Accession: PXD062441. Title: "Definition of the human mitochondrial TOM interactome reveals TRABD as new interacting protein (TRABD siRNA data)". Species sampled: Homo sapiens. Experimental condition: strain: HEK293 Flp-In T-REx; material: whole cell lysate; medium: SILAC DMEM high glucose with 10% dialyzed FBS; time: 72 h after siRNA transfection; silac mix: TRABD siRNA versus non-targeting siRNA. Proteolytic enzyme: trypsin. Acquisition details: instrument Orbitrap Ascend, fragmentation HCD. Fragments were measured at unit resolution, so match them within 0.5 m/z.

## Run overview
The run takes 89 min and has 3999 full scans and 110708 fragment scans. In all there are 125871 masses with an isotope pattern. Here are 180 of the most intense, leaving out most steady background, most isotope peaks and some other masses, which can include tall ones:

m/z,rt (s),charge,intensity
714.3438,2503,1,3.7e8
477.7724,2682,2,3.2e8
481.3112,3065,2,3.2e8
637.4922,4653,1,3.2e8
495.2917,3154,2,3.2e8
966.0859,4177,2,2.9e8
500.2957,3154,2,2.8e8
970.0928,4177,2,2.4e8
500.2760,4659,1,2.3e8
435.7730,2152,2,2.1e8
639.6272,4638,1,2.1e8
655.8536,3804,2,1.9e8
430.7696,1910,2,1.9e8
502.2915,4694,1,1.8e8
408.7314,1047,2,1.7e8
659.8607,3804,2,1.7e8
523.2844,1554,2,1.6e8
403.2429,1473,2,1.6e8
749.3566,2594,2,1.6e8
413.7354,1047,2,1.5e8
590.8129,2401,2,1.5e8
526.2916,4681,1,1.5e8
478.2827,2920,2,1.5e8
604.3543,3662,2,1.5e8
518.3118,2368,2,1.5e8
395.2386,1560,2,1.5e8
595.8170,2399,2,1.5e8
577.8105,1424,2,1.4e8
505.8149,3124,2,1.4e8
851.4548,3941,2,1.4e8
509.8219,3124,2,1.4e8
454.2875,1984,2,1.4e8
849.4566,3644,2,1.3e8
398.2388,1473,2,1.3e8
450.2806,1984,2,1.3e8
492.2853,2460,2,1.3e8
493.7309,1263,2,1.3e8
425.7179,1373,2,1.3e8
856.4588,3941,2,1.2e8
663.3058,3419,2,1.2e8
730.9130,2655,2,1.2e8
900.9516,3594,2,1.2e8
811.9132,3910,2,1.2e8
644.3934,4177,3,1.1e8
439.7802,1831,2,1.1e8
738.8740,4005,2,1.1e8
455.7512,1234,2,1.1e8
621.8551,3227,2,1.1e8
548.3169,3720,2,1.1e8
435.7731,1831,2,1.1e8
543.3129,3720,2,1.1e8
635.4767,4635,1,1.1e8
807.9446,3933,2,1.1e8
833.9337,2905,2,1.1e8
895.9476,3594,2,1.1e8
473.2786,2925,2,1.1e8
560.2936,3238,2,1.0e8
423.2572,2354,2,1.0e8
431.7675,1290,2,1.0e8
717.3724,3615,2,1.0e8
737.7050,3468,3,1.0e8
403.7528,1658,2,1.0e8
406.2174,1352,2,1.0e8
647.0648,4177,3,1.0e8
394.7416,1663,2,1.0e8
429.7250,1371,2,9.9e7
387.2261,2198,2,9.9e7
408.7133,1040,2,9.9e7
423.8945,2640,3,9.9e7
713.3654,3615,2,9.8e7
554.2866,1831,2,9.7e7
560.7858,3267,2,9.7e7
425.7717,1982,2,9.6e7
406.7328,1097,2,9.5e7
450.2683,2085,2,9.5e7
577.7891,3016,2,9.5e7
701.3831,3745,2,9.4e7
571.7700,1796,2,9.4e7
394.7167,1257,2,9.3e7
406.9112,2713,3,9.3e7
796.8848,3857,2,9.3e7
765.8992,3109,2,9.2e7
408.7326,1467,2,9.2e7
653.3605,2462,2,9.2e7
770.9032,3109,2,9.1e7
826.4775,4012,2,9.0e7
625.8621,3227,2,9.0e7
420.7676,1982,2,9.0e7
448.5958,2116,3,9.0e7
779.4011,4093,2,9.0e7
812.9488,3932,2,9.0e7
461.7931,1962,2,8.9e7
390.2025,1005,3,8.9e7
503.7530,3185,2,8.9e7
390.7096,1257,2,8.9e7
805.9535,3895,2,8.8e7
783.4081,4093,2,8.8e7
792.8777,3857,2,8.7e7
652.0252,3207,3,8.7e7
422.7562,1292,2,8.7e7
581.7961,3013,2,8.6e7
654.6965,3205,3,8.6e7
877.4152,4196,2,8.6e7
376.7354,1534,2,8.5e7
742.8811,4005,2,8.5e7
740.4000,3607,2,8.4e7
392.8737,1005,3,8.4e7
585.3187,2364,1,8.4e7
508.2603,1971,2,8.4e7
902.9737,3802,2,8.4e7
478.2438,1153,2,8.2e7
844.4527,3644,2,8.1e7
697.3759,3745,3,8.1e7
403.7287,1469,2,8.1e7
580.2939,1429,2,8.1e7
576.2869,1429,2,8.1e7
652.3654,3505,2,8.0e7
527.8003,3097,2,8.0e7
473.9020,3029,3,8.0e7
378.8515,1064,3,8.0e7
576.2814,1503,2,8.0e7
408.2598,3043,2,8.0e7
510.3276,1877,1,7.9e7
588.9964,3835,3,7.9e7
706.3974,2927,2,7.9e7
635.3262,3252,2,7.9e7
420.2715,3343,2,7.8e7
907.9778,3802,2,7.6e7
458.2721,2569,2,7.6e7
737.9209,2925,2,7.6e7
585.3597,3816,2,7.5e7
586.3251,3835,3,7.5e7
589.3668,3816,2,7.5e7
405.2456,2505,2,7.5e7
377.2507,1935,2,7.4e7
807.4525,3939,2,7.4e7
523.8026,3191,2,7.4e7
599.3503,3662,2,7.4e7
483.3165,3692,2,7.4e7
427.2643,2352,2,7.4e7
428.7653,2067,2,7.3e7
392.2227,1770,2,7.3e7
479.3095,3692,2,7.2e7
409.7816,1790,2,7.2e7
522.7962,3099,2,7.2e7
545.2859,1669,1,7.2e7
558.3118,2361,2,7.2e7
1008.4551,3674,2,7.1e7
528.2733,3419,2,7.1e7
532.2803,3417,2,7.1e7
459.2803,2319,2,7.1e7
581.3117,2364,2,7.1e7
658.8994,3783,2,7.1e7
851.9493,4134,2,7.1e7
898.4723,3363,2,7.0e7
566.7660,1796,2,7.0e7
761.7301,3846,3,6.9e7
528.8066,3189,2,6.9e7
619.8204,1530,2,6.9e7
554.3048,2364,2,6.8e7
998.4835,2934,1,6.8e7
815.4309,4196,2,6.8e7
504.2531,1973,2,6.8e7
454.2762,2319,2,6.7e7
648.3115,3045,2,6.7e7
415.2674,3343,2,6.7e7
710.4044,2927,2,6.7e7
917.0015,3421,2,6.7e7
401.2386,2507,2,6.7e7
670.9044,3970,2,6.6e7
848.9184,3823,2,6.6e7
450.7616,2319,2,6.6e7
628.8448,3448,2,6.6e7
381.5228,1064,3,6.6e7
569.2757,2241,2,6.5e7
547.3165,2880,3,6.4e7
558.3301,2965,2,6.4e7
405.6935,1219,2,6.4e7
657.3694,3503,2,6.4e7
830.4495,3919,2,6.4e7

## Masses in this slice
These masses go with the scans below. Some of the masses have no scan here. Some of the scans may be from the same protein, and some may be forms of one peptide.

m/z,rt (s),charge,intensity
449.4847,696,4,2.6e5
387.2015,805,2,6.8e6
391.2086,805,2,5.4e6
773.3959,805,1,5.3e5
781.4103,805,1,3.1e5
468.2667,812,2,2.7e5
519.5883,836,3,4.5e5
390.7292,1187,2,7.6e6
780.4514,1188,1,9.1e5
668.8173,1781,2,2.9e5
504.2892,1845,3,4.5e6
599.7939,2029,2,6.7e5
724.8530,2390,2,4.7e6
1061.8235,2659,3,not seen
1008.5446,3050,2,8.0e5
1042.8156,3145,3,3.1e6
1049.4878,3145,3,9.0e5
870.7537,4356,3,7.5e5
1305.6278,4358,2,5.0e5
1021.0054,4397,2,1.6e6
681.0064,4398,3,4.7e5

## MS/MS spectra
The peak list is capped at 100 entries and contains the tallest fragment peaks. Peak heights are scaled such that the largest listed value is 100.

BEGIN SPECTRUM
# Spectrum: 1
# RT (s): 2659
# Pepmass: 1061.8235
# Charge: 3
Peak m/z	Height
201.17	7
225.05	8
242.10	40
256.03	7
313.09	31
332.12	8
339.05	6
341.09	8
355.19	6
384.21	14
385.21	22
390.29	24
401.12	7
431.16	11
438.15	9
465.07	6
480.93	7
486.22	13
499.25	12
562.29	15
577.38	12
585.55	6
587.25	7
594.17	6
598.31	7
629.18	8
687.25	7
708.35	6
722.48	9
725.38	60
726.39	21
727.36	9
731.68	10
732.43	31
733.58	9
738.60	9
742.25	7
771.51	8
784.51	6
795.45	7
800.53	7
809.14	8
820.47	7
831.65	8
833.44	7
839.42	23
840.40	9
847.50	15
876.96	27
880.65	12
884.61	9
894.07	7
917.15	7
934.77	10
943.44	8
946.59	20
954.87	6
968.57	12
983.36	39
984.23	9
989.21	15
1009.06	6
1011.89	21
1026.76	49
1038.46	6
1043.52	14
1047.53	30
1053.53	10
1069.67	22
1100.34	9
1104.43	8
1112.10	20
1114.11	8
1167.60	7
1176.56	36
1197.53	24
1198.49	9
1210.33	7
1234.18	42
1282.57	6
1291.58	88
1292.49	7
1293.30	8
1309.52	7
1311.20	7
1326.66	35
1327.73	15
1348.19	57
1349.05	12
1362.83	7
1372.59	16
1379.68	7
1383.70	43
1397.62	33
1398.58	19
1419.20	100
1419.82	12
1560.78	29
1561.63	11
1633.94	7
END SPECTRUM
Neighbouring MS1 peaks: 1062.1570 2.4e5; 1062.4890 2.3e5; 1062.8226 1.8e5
Peaks accounted for: {"390.29": "y4", "562.29": "y6 +GD", "732.43": "y8 +LG", "847.50": "y9 +D", "480.93": "y10++ +L", "1047.53": "y11 +S", "1104.43": "y12 +G", "1372.59": "y15 +PGN", "1100.34": "y23++", "242.10": "b2 +LQ", "313.09": "b3 +A", "384.21": "b4 +A", "1326.66": "b13", "954.87": "b18++", "983.36": "b19++ +G", "1397.62": "b28++", "943.44": "y10-NH3", "225.05": "b2-NH3", "839.42": "b8-NH3", "1038.46": "b10-H2O", "733.58": "y8 isotope", "840.40": "b8-NH3 isotope", "1327.73": "b13 isotope"}
Assignment: LQAALDDEEAGGRPAM(cam)EPGNGSLDLGGDSAGR
Estimated confidence: 0.60
Competing matches: LQAALDDEEAGGRPAME(cam)PGNGSLDLGGDSAGR (0.10)
The peaks do not settle the modification site.
Protein: Heterogeneous nuclear ribonucleoprotein U (HNRNPU, Q00839), if the peptide is right

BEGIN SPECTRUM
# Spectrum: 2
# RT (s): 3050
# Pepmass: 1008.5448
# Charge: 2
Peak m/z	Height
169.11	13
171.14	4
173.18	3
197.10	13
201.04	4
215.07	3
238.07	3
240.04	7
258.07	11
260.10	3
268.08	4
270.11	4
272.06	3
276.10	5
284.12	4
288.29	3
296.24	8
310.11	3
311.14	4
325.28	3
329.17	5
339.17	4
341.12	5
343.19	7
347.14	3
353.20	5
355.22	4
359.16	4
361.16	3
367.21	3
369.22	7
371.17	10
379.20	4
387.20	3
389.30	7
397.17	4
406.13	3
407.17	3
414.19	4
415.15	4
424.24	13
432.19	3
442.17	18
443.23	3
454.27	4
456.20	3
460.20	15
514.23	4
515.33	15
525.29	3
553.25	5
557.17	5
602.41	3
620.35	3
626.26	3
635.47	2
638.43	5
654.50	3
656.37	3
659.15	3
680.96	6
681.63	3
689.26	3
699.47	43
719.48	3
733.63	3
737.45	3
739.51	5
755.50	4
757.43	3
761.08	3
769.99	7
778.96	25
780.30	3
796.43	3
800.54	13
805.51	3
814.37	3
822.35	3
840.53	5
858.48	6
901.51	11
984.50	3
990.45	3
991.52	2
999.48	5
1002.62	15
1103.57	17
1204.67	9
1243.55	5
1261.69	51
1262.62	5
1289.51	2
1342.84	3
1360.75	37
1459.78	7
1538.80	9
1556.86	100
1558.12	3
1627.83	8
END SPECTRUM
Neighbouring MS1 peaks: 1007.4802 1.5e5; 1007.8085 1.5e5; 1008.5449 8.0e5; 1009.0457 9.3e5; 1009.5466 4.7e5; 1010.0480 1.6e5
Peaks accounted for: {"515.33": "y5", "602.41": "y6 +S", "699.47": "y7 +P", "800.54": "y8 +T", "901.51": "y9 +T", "1002.62": "y10 +T", "1103.57": "y11 +T", "1204.67": "y12 +T", "1261.69": "y13 +G", "1360.75": "y14 +V", "1459.78": "y15 +V", "1556.86": "y16 +P", "778.96": "y16++", "1627.83": "y17 +A", "276.10": "b3 +TSS", "389.30": "b4 +L", "460.20": "b5 +A", "656.37": "b7 +PV", "755.50": "b8 +V", "984.50": "y10-H2O", "1538.80": "y16-H2O", "171.14": "b2-H2O", "258.07": "b3-H2O", "371.17": "b4-H2O", "442.17": "b5-H2O", "638.43": "b7-H2O", "737.45": "b8-H2O", "361.16": "a4", "432.19": "a5", "1262.62": "y13 isotope"}
Assignment: TSSLAPVVGTTTTTPSPSAIK
Estimated confidence: 0.99
Protein: Proline-rich protein PRCC (PRCC, Q92733)

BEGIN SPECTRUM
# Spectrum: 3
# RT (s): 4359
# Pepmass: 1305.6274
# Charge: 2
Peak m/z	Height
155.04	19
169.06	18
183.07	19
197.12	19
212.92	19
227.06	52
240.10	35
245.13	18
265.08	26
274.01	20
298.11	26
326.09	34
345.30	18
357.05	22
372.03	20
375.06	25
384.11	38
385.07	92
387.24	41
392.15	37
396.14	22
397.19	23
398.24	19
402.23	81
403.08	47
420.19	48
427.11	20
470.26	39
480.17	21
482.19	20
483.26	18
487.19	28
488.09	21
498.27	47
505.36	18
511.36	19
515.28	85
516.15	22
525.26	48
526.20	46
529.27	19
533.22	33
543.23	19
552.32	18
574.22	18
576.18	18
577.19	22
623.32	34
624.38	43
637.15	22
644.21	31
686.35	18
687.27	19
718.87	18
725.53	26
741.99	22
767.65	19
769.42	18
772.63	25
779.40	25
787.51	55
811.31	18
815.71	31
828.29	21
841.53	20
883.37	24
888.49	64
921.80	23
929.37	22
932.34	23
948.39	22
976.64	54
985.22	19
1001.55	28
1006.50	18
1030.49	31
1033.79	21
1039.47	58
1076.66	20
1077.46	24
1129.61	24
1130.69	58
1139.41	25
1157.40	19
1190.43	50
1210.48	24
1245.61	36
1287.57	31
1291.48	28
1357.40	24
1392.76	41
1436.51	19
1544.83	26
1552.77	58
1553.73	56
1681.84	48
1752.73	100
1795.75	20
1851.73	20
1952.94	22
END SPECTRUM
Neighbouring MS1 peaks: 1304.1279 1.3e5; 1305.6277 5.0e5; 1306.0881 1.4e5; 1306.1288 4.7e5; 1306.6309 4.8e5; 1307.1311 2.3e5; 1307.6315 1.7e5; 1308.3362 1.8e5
Peaks accounted for: {"396.14": "y3 +LQK(+8)", "525.26": "y4 +E", "624.38": "y5 +V", "787.51": "y6 +Y", "888.49": "y7 +T", "1001.55": "y8 +I", "1130.69": "y9 +E", "1245.61": "y10 +D", "1392.76": "y11 +F", "1552.77": "y12 +C(cam)", "1681.84": "y13 +E", "1752.73": "y14 +A", "1039.47": "y17++ +PEV", "420.19": "b4", "533.22": "b5 +L", "929.37": "b9", "769.42": "y6-H2O", "402.23": "b4-H2O", "515.28": "b5-H2O", "505.36": "a5", "155.04": "b2-NH3 or y1", "841.53": "y13++ or b8-NH3", "1030.49": "a10 or y17-H2O++", "516.15": "b5-H2O isotope", "1553.73": "y12 isotope"}
Assignment: GNFTLPEVAEC(cam)FDEITYVELQK(+8)
Estimated confidence: 0.99
Protein: Heterogeneous nuclear ribonucleoprotein U (HNRNPU, Q00839)

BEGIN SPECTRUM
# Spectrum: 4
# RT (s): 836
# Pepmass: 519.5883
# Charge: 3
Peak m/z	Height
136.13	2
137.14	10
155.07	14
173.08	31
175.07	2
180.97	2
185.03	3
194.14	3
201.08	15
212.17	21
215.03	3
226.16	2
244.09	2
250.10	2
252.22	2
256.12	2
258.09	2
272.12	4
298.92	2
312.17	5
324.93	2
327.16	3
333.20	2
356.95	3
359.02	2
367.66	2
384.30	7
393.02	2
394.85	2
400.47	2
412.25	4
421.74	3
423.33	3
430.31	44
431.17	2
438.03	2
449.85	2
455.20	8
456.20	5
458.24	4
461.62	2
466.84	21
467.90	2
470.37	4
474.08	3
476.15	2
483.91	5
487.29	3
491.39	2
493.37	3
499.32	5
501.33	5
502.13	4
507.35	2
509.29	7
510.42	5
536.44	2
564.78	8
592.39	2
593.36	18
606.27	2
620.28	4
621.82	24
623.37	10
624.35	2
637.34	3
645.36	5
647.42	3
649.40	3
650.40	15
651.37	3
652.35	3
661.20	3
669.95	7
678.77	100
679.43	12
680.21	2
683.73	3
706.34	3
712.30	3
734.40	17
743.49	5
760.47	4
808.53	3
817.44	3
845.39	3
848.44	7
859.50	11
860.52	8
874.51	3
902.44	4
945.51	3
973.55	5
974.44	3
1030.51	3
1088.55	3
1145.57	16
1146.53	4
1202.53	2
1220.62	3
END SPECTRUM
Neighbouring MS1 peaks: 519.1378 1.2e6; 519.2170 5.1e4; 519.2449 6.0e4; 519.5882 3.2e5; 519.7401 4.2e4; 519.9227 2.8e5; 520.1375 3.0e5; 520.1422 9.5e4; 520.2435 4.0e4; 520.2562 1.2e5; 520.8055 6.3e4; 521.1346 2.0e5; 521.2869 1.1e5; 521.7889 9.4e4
Peaks accounted for: {"155.07": "y1 +K(+8)", "212.17": "y2 +G", "327.16": "y3 +D", "384.30": "y4 +G", "455.20": "y5 +A", "623.37": "y7 +PA", "848.44": "y10 +PGA", "536.44": "y12++ +GR(+10)", "564.78": "y13++ +G", "593.36": "y14++ +G", "621.82": "y15++ +G", "650.40": "y16++ +G", "678.77": "y17++ +G", "743.49": "y18++ +E", "201.08": "b2 +AE", "258.09": "b3 +G", "137.14": "y1-H2O", "194.14": "y2-H2O", "509.29": "y6-NH3", "173.08": "a2", "1145.57": "a15", "734.40": "y9-NH3 or y18-H2O++", "624.35": "y7 isotope"}
Assignment: AEGGGGGGR(+10)PGAPAAGDGK(+8)
Estimated confidence: 0.99
Protein: Heterogeneous nuclear ribonucleoprotein U (HNRNPU, Q00839)

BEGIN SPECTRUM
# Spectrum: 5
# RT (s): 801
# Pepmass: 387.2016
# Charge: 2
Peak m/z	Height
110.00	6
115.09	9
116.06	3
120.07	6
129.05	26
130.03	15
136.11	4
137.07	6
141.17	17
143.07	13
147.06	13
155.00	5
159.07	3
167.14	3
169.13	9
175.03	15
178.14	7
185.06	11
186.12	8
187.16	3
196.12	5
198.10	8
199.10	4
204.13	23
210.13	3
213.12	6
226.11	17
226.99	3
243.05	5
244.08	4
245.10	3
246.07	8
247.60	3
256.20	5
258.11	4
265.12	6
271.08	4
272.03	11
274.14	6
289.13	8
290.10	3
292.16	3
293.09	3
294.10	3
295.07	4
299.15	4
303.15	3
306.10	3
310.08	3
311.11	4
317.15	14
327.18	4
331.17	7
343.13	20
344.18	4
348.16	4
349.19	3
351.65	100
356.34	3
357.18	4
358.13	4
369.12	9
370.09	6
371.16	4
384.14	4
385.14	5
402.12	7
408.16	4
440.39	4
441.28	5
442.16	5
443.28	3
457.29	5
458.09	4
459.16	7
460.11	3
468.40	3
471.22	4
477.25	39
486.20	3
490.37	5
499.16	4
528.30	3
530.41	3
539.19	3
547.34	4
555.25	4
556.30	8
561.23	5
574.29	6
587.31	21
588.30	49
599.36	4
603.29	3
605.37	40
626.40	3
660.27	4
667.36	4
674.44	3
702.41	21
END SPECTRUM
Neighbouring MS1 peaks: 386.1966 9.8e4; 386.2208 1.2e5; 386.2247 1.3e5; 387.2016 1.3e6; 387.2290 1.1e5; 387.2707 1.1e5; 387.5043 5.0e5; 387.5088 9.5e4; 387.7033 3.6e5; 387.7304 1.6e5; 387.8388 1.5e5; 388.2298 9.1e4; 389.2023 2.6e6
Peaks accounted for: {"147.06": "y1 +K", "204.13": "y2 +G", "317.15": "y3 +L", "477.25": "y4 +C(cam)", "605.37": "y5 +Q", "702.41": "y6 +P", "351.65": "y6++", "169.13": "b2 +AP", "129.05": "y1-H2O", "587.31": "y5-H2O", "588.30": "y5-NH3", "141.17": "a2"}
Assignment: APQC(cam)LGK
Estimated confidence: 0.99
Protein: Heterogeneous nuclear ribonucleoprotein U (HNRNPU, Q00839)

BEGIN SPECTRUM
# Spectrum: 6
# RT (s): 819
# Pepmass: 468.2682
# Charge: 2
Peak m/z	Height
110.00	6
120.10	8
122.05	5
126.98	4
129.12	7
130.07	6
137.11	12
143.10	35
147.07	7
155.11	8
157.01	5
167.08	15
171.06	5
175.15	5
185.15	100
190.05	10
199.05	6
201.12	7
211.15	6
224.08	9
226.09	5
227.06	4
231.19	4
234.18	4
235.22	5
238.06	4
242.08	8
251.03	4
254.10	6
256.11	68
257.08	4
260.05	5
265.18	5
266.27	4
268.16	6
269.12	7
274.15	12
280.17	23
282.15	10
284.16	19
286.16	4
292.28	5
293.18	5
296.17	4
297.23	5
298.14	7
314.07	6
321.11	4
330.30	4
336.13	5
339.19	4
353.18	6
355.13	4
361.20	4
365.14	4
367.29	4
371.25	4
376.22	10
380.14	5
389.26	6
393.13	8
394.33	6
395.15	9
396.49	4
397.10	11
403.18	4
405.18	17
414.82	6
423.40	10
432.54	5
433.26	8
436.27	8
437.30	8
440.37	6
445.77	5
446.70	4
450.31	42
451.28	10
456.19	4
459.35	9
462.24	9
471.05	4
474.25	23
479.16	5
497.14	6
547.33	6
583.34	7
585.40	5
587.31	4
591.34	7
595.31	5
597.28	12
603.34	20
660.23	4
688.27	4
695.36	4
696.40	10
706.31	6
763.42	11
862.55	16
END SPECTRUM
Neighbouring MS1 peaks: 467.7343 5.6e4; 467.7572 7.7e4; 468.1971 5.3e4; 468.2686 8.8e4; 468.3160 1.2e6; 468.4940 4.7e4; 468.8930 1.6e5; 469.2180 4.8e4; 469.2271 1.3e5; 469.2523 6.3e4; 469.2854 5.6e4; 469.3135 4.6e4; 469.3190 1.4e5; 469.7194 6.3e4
Peaks accounted for: {"147.07": "y1 +K", "284.16": "y2 +H", "397.10": "y3 +L", "583.34": "y4 +E(cam)", "376.22": "y6++ +AP", "185.15": "b2 +IA", "256.11": "b3 +A", "353.18": "b4 +P", "395.15": "b7++ +E(cam)LH", "167.08": "b2-H2O", "238.06": "b3-H2O", "157.01": "a2", "459.35": "precursor-H2O++", "110.00": "imm H"}
Assignment: IAAPE(cam)LHK
Estimated confidence: 0.85
Protein: Proline-rich protein PRCC (PRCC, Q92733)

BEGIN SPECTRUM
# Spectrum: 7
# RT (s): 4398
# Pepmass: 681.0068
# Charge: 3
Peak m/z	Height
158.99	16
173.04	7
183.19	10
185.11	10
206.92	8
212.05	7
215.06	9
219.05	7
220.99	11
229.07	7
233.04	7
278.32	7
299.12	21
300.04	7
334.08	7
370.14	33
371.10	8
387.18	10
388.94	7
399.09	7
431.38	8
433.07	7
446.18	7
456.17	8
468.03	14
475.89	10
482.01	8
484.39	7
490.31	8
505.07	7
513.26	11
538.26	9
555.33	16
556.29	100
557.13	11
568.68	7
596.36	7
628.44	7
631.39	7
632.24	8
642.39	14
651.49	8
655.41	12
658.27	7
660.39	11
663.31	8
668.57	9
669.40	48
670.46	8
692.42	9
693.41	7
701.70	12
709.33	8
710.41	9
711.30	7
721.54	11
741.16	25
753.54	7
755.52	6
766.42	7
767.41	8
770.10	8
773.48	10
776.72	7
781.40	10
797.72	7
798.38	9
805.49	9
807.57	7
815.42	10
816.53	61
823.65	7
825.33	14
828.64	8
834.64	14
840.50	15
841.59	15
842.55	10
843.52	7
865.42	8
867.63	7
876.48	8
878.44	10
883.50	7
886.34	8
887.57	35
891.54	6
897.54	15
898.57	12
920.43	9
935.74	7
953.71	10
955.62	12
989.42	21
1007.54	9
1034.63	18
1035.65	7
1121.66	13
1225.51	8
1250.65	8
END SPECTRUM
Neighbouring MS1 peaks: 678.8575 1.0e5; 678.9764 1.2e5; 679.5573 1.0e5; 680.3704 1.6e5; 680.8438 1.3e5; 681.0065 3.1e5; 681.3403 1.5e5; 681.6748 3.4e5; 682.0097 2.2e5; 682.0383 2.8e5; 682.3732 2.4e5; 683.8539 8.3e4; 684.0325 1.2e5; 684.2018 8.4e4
Peaks accounted for: {"185.11": "y1 +R(+10)", "299.12": "y3 +GG", "370.14": "y4 +A", "556.29": "y5 +W", "669.40": "y6 +L", "816.53": "y7 +F", "887.57": "y8 +A", "1034.63": "y9 +F", "1121.66": "y10 +S", "1250.65": "y11 +E", "446.18": "b5", "660.39": "b7 +LT", "920.43": "b9 +ME", "1007.54": "b10 +S", "1225.51": "b12 +FA", "538.26": "y5-H2O", "651.49": "y6-H2O", "183.19": "b2-H2O", "642.39": "b7-H2O", "773.48": "b8-H2O", "798.38": "y14++ or y7-H2O", "158.99": "imm W", "371.10": "y4 isotope", "557.13": "y5 isotope", "670.46": "y6 isotope", "1035.65": "y9 isotope"}
Assignment: LSASSLTMESFAFLWAGGR(+10)
Estimated confidence: 0.99
Protein: Heterogeneous nuclear ribonucleoprotein U (HNRNPU, Q00839)

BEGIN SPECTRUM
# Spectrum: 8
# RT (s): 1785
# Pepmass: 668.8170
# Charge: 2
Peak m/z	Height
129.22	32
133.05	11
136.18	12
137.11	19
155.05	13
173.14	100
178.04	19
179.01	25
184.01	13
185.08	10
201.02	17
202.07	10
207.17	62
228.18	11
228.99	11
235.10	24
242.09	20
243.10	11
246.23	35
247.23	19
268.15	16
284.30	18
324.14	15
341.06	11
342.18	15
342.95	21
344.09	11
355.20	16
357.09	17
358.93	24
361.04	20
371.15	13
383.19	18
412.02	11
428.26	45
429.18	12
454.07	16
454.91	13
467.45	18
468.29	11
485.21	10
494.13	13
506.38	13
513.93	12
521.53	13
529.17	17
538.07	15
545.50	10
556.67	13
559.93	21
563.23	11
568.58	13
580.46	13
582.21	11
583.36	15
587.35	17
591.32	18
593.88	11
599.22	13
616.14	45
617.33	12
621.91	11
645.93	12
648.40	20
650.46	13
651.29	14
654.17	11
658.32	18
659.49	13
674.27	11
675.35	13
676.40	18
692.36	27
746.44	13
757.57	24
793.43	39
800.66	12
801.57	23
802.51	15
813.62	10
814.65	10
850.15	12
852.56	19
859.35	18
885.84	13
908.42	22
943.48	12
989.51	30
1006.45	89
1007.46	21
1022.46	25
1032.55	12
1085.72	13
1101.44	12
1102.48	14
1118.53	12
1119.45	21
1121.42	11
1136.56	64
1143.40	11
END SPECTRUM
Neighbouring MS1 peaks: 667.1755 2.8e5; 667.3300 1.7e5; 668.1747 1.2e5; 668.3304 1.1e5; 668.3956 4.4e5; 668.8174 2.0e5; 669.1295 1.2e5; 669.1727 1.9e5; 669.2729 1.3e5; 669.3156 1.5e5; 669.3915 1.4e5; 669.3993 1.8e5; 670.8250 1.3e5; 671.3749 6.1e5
Peaks accounted for: {"155.05": "y1 +K(+8)", "268.15": "y2 +I", "428.26": "y3 +C(cam)", "591.32": "y4 +Y", "692.36": "y5 +T", "793.43": "y6 +T", "908.42": "y7 +D", "1022.46": "y8 +N", "1136.56": "y9 +N", "429.18": "b4", "746.44": "b7 +DTT", "137.11": "y1-H2O", "675.35": "y5-NH3", "1118.53": "y9-H2O", "1119.45": "y9-NH3", "173.14": "a2", "136.18": "imm Y"}
Assignment: SINNDTTYC(cam)IK(+8)
Estimated confidence: 0.99
Protein: Endoribonuclease LACTB2 (LACTB2, Q53H82)

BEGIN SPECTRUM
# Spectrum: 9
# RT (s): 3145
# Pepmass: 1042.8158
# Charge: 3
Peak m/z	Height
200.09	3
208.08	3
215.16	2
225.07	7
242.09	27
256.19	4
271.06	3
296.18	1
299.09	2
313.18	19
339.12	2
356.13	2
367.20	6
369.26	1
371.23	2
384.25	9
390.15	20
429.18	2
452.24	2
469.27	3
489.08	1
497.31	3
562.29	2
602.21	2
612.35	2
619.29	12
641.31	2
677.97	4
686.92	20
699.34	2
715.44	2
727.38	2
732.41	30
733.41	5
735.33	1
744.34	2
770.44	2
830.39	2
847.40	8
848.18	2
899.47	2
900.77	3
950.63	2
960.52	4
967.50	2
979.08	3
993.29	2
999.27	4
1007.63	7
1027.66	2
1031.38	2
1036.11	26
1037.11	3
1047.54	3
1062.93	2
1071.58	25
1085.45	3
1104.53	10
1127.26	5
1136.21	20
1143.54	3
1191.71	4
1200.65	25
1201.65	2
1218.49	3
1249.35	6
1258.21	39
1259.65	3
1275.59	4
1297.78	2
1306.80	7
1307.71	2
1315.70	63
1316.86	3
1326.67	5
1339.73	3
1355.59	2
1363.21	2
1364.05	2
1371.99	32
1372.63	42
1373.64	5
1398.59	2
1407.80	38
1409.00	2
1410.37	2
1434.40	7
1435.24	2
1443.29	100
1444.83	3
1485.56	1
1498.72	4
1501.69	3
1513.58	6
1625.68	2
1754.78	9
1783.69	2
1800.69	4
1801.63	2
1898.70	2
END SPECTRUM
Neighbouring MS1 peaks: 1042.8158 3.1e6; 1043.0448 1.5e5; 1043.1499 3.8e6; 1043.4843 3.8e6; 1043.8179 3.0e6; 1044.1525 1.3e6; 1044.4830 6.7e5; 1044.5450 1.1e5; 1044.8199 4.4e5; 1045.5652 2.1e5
Peaks accounted for: {"390.15": "y4", "562.29": "y6 +GD", "619.29": "y7 +G", "732.41": "y8 +L", "847.40": "y9 +D", "960.52": "y10 +L", "1047.54": "y11 +S", "1104.53": "y12 +G", "1218.49": "y13 +N", "1275.59": "y14 +G", "1372.63": "y15 +P", "686.92": "y15++", "1501.69": "y16 +E", "1800.69": "y19 +PAM", "979.08": "y20++ +R", "1007.63": "y21++ +G", "1036.11": "y22++ +G", "1071.58": "y23++ +A", "1136.21": "y24++ +E", "1200.65": "y25++ +E", "1258.21": "y26++ +D", "1315.70": "y27++ +D", "1371.99": "y28++ +L", "1407.80": "y29++ +A", "1443.29": "y30++ +A", "242.09": "b2 +LQ", "313.18": "b3 +A", "384.25": "b4 +A", "497.31": "b5 +L", "612.35": "b6 +D", "727.38": "b7 +D", "1326.67": "b13", "1625.68": "b16 +PAM", "1754.78": "b17 +E", "1191.71": "y25-H2O++", "225.07": "b2-NH3", "469.27": "a5", "733.41": "y8 isotope", "1373.64": "y15 isotope", "1801.63": "y19 isotope"}
Assignment: LQAALDDEEAGGRPAMEPGNGSLDLGGDSAGR
Estimated confidence: 0.99
Protein: Heterogeneous nuclear ribonucleoprotein U (HNRNPU, Q00839)

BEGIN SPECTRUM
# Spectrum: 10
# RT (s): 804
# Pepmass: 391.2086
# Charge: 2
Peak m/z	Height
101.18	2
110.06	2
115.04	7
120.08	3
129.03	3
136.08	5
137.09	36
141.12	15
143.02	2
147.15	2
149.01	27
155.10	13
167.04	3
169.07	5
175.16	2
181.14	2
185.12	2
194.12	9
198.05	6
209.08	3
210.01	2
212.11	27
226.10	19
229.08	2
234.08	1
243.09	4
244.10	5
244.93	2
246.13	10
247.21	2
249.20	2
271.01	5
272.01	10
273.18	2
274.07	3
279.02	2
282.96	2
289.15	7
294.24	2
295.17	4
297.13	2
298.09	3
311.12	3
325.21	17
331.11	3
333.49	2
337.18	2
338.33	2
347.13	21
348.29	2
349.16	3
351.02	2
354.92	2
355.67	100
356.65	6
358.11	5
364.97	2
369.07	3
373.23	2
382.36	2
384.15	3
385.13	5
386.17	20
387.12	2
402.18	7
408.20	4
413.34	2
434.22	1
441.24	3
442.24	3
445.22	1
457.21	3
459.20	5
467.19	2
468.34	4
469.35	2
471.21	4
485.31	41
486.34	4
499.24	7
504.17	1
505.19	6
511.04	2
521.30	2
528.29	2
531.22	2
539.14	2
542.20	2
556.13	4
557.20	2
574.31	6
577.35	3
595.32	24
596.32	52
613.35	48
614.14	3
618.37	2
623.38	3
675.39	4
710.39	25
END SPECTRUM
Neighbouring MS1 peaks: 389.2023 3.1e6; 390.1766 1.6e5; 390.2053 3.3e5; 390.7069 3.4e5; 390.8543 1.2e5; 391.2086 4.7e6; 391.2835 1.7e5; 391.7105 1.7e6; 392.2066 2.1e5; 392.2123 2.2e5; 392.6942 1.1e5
Against scan 5, this peptide measures about 8.01 Da heavier. Recurring here: that scan's b2. Moved by the same mass: scan 5's y1 to 155.10, y2 to 212.11, y3 to 325.21, y4 to 485.31, y5 to 613.35.
Peaks accounted for: {"155.10": "y1 +K(+8)", "212.11": "y2 +G", "325.21": "y3 +L", "485.31": "y4 +C(cam)", "613.35": "y5 +Q", "710.39": "y6 +P", "355.67": "y6++", "169.07": "b2 +AP", "457.21": "b4 +QC(cam)", "137.09": "y1-H2O", "194.12": "y2-H2O", "595.32": "y5-H2O", "596.32": "y5-NH3", "141.12": "a2", "486.34": "y4 isotope"}
Assignment: APQC(cam)LGK(+8)
Estimated confidence: 0.99
Protein: Heterogeneous nuclear ribonucleoprotein U (HNRNPU, Q00839)

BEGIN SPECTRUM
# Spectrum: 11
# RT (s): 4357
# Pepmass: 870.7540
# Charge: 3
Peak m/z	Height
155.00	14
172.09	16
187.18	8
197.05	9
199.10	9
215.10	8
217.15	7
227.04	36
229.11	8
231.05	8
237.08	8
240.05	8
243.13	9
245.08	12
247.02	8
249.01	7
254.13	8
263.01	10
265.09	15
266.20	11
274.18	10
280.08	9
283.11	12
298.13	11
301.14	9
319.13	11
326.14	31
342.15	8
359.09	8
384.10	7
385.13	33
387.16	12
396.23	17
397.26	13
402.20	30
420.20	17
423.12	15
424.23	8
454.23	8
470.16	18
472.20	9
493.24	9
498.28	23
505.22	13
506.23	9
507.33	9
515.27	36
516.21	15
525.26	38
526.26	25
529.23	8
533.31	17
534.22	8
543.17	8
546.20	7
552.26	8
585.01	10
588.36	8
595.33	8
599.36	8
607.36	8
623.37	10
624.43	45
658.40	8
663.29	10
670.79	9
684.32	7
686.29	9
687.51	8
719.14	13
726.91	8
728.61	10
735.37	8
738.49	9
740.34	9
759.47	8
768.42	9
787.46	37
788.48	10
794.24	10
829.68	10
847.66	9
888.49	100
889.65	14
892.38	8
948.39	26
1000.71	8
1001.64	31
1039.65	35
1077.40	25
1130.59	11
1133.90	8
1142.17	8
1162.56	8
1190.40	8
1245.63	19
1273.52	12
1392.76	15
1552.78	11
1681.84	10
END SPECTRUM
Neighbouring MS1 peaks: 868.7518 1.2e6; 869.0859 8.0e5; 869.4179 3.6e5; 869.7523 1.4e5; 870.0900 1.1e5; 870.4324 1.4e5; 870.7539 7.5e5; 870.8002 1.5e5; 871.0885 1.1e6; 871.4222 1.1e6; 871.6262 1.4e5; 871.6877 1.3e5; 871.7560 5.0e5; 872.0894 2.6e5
The same neutral mass as scan 3, in a different charge state and at about the same time. Shared peaks include scan 3's y7, y8, y9, y10, y11, y12, y13 and y17++.
Peaks accounted for: {"283.11": "y2 +QK(+8)", "396.23": "y3 +L", "525.26": "y4 +E", "624.43": "y5 +V", "787.46": "y6 +Y", "888.49": "y7 +T", "1001.64": "y8 +I", "1130.59": "y9 +E", "1245.63": "y10 +D", "623.37": "y10++", "1392.76": "y11 +F", "1552.78": "y12 +C(cam)", "1681.84": "y13 +E", "1039.65": "y17++", "172.09": "b2 +GN", "319.13": "b3 +F", "420.20": "b4 +T", "533.31": "b5 +L", "759.47": "b7 +PE", "507.33": "y4-H2O", "607.36": "y5-NH3", "301.14": "b3-H2O", "402.20": "b4-H2O", "515.27": "b5-H2O", "155.00": "y1 or b2-NH3", "516.21": "b5-H2O isotope", "788.48": "y6 isotope", "889.65": "y7 isotope"}
Assignment: GNFTLPEVAEC(cam)FDEITYVELQK(+8)
Estimated confidence: 0.99
Protein: Heterogeneous nuclear ribonucleoprotein U (HNRNPU, Q00839)

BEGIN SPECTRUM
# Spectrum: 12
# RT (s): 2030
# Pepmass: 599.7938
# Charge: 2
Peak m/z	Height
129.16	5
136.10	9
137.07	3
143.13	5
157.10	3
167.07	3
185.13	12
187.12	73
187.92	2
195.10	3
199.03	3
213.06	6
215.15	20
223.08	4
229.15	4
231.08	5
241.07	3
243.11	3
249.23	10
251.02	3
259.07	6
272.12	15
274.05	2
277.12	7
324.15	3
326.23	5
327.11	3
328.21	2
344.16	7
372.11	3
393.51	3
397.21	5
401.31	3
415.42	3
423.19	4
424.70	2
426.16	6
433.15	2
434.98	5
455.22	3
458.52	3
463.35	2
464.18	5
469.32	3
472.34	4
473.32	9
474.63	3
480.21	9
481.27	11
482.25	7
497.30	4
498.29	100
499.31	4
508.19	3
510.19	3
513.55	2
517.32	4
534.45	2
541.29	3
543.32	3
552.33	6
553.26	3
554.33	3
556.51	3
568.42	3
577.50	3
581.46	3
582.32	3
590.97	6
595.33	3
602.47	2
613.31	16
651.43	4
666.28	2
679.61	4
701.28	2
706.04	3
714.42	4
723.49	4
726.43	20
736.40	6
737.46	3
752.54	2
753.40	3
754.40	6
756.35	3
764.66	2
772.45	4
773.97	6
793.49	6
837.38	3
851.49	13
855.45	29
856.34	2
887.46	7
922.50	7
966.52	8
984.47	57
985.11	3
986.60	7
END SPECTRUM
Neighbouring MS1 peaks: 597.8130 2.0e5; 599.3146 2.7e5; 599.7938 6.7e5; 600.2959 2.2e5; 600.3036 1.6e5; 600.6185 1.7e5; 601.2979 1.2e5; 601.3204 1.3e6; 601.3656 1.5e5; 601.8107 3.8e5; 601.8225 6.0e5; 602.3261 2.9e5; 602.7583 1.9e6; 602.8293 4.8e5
Peaks accounted for: {"185.13": "y1 +R(+10)", "272.12": "y2 +S", "401.31": "y3 +E", "498.29": "y4 +P", "613.31": "y5 +D", "726.43": "y6 +L", "855.45": "y7 +E", "984.47": "y8 +E", "215.15": "b2 +TL", "344.16": "b3 +E", "473.32": "b4 +E", "701.28": "b6 +LD", "480.21": "y4-H2O", "481.27": "y4-NH3", "595.33": "y5-H2O", "837.38": "y7-H2O", "966.52": "y8-H2O", "326.23": "b3-H2O", "455.22": "b4-H2O", "187.12": "a2", "499.31": "y4 isotope", "856.34": "y7 isotope"}
Assignment: TLEELDPESR(+10)
Estimated confidence: 0.99
Protein: Large ribosomal subunit protein mL54 (MRPL54, Q6P161)

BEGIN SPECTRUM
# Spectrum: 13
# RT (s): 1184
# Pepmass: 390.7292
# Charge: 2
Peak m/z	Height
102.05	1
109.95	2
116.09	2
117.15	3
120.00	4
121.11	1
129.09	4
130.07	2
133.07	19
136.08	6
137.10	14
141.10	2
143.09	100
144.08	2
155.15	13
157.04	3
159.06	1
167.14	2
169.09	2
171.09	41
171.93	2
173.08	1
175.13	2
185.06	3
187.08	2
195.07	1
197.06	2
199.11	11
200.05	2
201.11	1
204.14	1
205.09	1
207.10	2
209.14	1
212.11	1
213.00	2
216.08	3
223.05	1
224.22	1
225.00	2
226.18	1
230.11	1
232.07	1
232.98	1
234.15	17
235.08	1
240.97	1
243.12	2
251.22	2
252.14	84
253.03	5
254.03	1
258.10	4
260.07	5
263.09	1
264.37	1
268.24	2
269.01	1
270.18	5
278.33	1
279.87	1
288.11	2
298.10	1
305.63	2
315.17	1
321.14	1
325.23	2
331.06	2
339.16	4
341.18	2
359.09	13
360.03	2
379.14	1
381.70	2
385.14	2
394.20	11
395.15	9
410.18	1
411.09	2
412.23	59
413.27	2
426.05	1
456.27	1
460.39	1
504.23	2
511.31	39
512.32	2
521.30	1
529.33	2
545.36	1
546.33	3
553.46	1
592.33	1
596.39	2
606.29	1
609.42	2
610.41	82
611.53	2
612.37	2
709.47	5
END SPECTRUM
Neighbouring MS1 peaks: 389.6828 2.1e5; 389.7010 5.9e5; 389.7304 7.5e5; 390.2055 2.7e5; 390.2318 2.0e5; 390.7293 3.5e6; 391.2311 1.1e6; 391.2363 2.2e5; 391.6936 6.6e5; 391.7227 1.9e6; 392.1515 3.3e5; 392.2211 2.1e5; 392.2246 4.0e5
Peaks accounted for: {"155.15": "y1 +K(+8)", "252.14": "y2 +P", "412.23": "y3 +C(cam)", "511.31": "y4 +V", "610.41": "y5 +V", "709.47": "y6 +V", "171.09": "b2 +AV", "270.18": "b3 +V", "137.10": "y1-H2O", "234.15": "y2-H2O", "394.20": "y3-H2O", "143.09": "a2", "413.27": "y3 isotope", "512.32": "y4 isotope", "611.53": "y5 isotope"}
Assignment: AVVVC(cam)PK(+8)
Estimated confidence: 0.99
Protein: Heterogeneous nuclear ribonucleoprotein U (HNRNPU, Q00839)

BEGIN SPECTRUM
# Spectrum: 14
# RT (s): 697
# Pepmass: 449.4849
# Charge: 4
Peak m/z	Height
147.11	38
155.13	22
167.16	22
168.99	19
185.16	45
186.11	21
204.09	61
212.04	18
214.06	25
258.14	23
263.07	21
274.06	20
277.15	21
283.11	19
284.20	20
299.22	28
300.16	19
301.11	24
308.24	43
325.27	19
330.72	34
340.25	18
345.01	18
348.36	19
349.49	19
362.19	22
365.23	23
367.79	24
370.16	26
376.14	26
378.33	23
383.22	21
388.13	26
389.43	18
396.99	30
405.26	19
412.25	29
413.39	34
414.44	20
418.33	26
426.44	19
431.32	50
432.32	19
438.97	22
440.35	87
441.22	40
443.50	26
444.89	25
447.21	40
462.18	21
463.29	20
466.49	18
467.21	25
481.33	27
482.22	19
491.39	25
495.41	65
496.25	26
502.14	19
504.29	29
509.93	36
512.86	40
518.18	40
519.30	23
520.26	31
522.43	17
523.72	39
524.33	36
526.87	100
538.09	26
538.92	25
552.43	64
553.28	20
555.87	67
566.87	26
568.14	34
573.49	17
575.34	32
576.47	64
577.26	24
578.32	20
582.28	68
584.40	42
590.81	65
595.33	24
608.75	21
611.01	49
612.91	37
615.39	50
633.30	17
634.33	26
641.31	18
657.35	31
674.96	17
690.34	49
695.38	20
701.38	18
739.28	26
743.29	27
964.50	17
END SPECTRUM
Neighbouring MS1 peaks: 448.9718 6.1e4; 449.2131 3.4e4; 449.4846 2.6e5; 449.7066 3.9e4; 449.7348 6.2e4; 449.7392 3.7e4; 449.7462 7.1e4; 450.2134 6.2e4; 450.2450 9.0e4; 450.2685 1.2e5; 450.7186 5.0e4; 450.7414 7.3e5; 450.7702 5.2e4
Peaks accounted for: {"147.11": "y1 +K", "204.09": "y2 +G", "376.14": "y4 +GD", "447.21": "y5 +A", "518.18": "y6 +A", "615.39": "y7 +P", "743.29": "y9 +GA", "584.40": "y14++", "612.91": "y15++ +G", "641.31": "y16++ +G", "526.87": "b12++", "590.81": "b14++ +GA", "674.96": "b16++ +PA", "301.11": "y3-H2O"}
Assignment: KKAEGGGGGGRPGAPAAGDGK
Estimated confidence: 0.99
Protein: Heterogeneous nuclear ribonucleoprotein U (HNRNPU, Q00839)

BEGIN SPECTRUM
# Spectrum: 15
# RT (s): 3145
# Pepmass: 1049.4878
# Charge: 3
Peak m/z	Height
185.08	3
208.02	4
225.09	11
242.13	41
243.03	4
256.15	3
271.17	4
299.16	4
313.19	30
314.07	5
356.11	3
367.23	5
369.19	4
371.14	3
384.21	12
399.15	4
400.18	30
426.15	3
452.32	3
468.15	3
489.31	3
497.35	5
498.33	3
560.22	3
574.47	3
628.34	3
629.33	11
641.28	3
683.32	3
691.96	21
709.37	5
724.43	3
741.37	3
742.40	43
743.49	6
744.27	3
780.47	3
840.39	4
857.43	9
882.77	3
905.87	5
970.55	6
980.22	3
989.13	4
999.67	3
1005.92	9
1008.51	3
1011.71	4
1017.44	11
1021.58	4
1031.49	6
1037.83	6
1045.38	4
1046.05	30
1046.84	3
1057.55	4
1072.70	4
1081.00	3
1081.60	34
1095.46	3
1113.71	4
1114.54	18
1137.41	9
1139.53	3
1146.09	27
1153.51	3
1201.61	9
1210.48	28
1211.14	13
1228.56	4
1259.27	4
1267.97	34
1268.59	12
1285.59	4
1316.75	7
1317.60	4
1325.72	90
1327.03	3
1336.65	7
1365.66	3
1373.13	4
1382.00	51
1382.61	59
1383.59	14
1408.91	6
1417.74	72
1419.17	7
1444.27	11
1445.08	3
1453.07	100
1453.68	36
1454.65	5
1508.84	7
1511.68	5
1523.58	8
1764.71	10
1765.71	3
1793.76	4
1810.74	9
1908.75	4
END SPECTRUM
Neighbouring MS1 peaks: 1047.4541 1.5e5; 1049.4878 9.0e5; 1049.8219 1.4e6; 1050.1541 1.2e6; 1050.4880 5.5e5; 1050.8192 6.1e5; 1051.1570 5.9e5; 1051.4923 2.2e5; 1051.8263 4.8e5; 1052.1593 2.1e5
Compared with scan 9, the neutral mass is about 20.02 Da heavier. Recurring here: that scan's b4 and b5. Moved by the same mass, divided by the ion's charge: scan 9's y20++ to 989.13, y23++ to 1081.60, y26++ to 1267.97, y27++ to 1325.72, y28++ to 1382.00.
Peaks accounted for: {"185.08": "y1 +R(+10)", "400.18": "y4 +SAG", "629.33": "y7 +GGD", "742.40": "y8 +L", "857.43": "y9 +D", "970.55": "y10 +L", "1057.55": "y11 +S", "1114.54": "y12 +G", "1228.56": "y13 +N", "1285.59": "y14 +G", "1382.61": "y15 +P", "1511.68": "y16 +E", "1810.74": "y19 +PAM", "905.87": "y19++", "989.13": "y20++ +R(+10)", "1081.60": "y23++ +AGG", "1267.97": "y26++ +DEE", "1325.72": "y27++ +D", "1382.00": "y28++ +L", "384.21": "b4", "497.35": "b5 +L", "1336.65": "b13", "1764.71": "b17", "1045.38": "b21++", "724.43": "y8-H2O", "840.39": "y9-NH3", "1793.76": "y19-NH3", "1201.61": "y25-H2O++", "1373.13": "y28-H2O++", "1005.92": "y31-H2O+++", "367.23": "b4-NH3", "709.37": "b7-H2O", "1095.46": "b11-H2O", "1153.51": "b12-NH3", "225.09": "b2-NH3 or y2-NH3", "242.13": "y2 or b2", "313.19": "y3 or b3", "691.96": "y15++ or y22-H2O+++", "1017.44": "y21++ or b20++", "1210.48": "y25++ or y13-H2O", "1417.74": "y29++ or b29++", "1444.27": "b30-H2O++ or y30-H2O++", "1453.07": "y30++ or b30++", "743.49": "y8 isotope", "1383.59": "y15 isotope", "1765.71": "b17 isotope"}
Assignment: LQAALDDEEAGGR(+10)PAMEPGNGSLDLGGDSAGR(+10)
Estimated confidence: 0.99
Protein: Heterogeneous nuclear ribonucleoprotein U (HNRNPU, Q00839)

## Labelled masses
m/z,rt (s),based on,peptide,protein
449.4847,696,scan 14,KKAEGGGGGGRPGAPAAGDGK,HNRNPU
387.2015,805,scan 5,APQC(cam)LGK,HNRNPU
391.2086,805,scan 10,APQC(cam)LGK(+8),HNRNPU
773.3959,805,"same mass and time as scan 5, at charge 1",APQC(cam)LGK,HNRNPU
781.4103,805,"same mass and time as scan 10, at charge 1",APQC(cam)LGK(+8),HNRNPU
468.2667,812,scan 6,IAAPE(cam)LHK,PRCC
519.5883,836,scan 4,AEGGGGGGR(+10)PGAPAAGDGK(+8),HNRNPU
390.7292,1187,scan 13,AVVVC(cam)PK(+8),HNRNPU
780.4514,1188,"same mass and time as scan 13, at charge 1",AVVVC(cam)PK(+8),HNRNPU
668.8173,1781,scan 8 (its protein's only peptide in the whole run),SINNDTTYC(cam)IK(+8),LACTB2 (rests on one peptide)
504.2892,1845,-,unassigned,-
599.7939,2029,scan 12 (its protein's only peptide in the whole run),TLEELDPESR(+10),MRPL54 (rests on one peptide)
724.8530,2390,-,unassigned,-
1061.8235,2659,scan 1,LQAALDDEEAGGRPAM(cam)EPGNGSLDLGGDSAGR (uncertain),"HNRNPU, if the peptide is right"
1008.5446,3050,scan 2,TSSLAPVVGTTTTTPSPSAIK,PRCC
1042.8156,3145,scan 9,LQAALDDEEAGGRPAMEPGNGSLDLGGDSAGR,HNRNPU
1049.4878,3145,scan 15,LQAALDDEEAGGR(+10)PAMEPGNGSLDLGGDSAGR(+10),HNRNPU
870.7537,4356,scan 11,GNFTLPEVAEC(cam)FDEITYVELQK(+8),HNRNPU
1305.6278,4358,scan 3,GNFTLPEVAEC(cam)FDEITYVELQK(+8),HNRNPU
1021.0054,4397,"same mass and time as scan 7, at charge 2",LSASSLTMESFAFLWAGGR(+10),HNRNPU
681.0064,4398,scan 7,LSASSLTMESFAFLWAGGR(+10),HNRNPU

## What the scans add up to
- Scans 2 and 6: 2 peptides of Proline-rich protein PRCC (PRCC, Q92733). These scans cover residues 147-154 and 226-246 of its 491 residues.
- Scans 3, 4, 5, 7, 9, 10, 11, 13, 14 and 15: 7 peptides of Heterogeneous nuclear ribonucleoprotein U (HNRNPU, Q00839). These scans cover residues 38-69, 214-234, 306-324, 559-565, 603-609 and 638-659 of its 825 residues. Scan 1 may belong here too.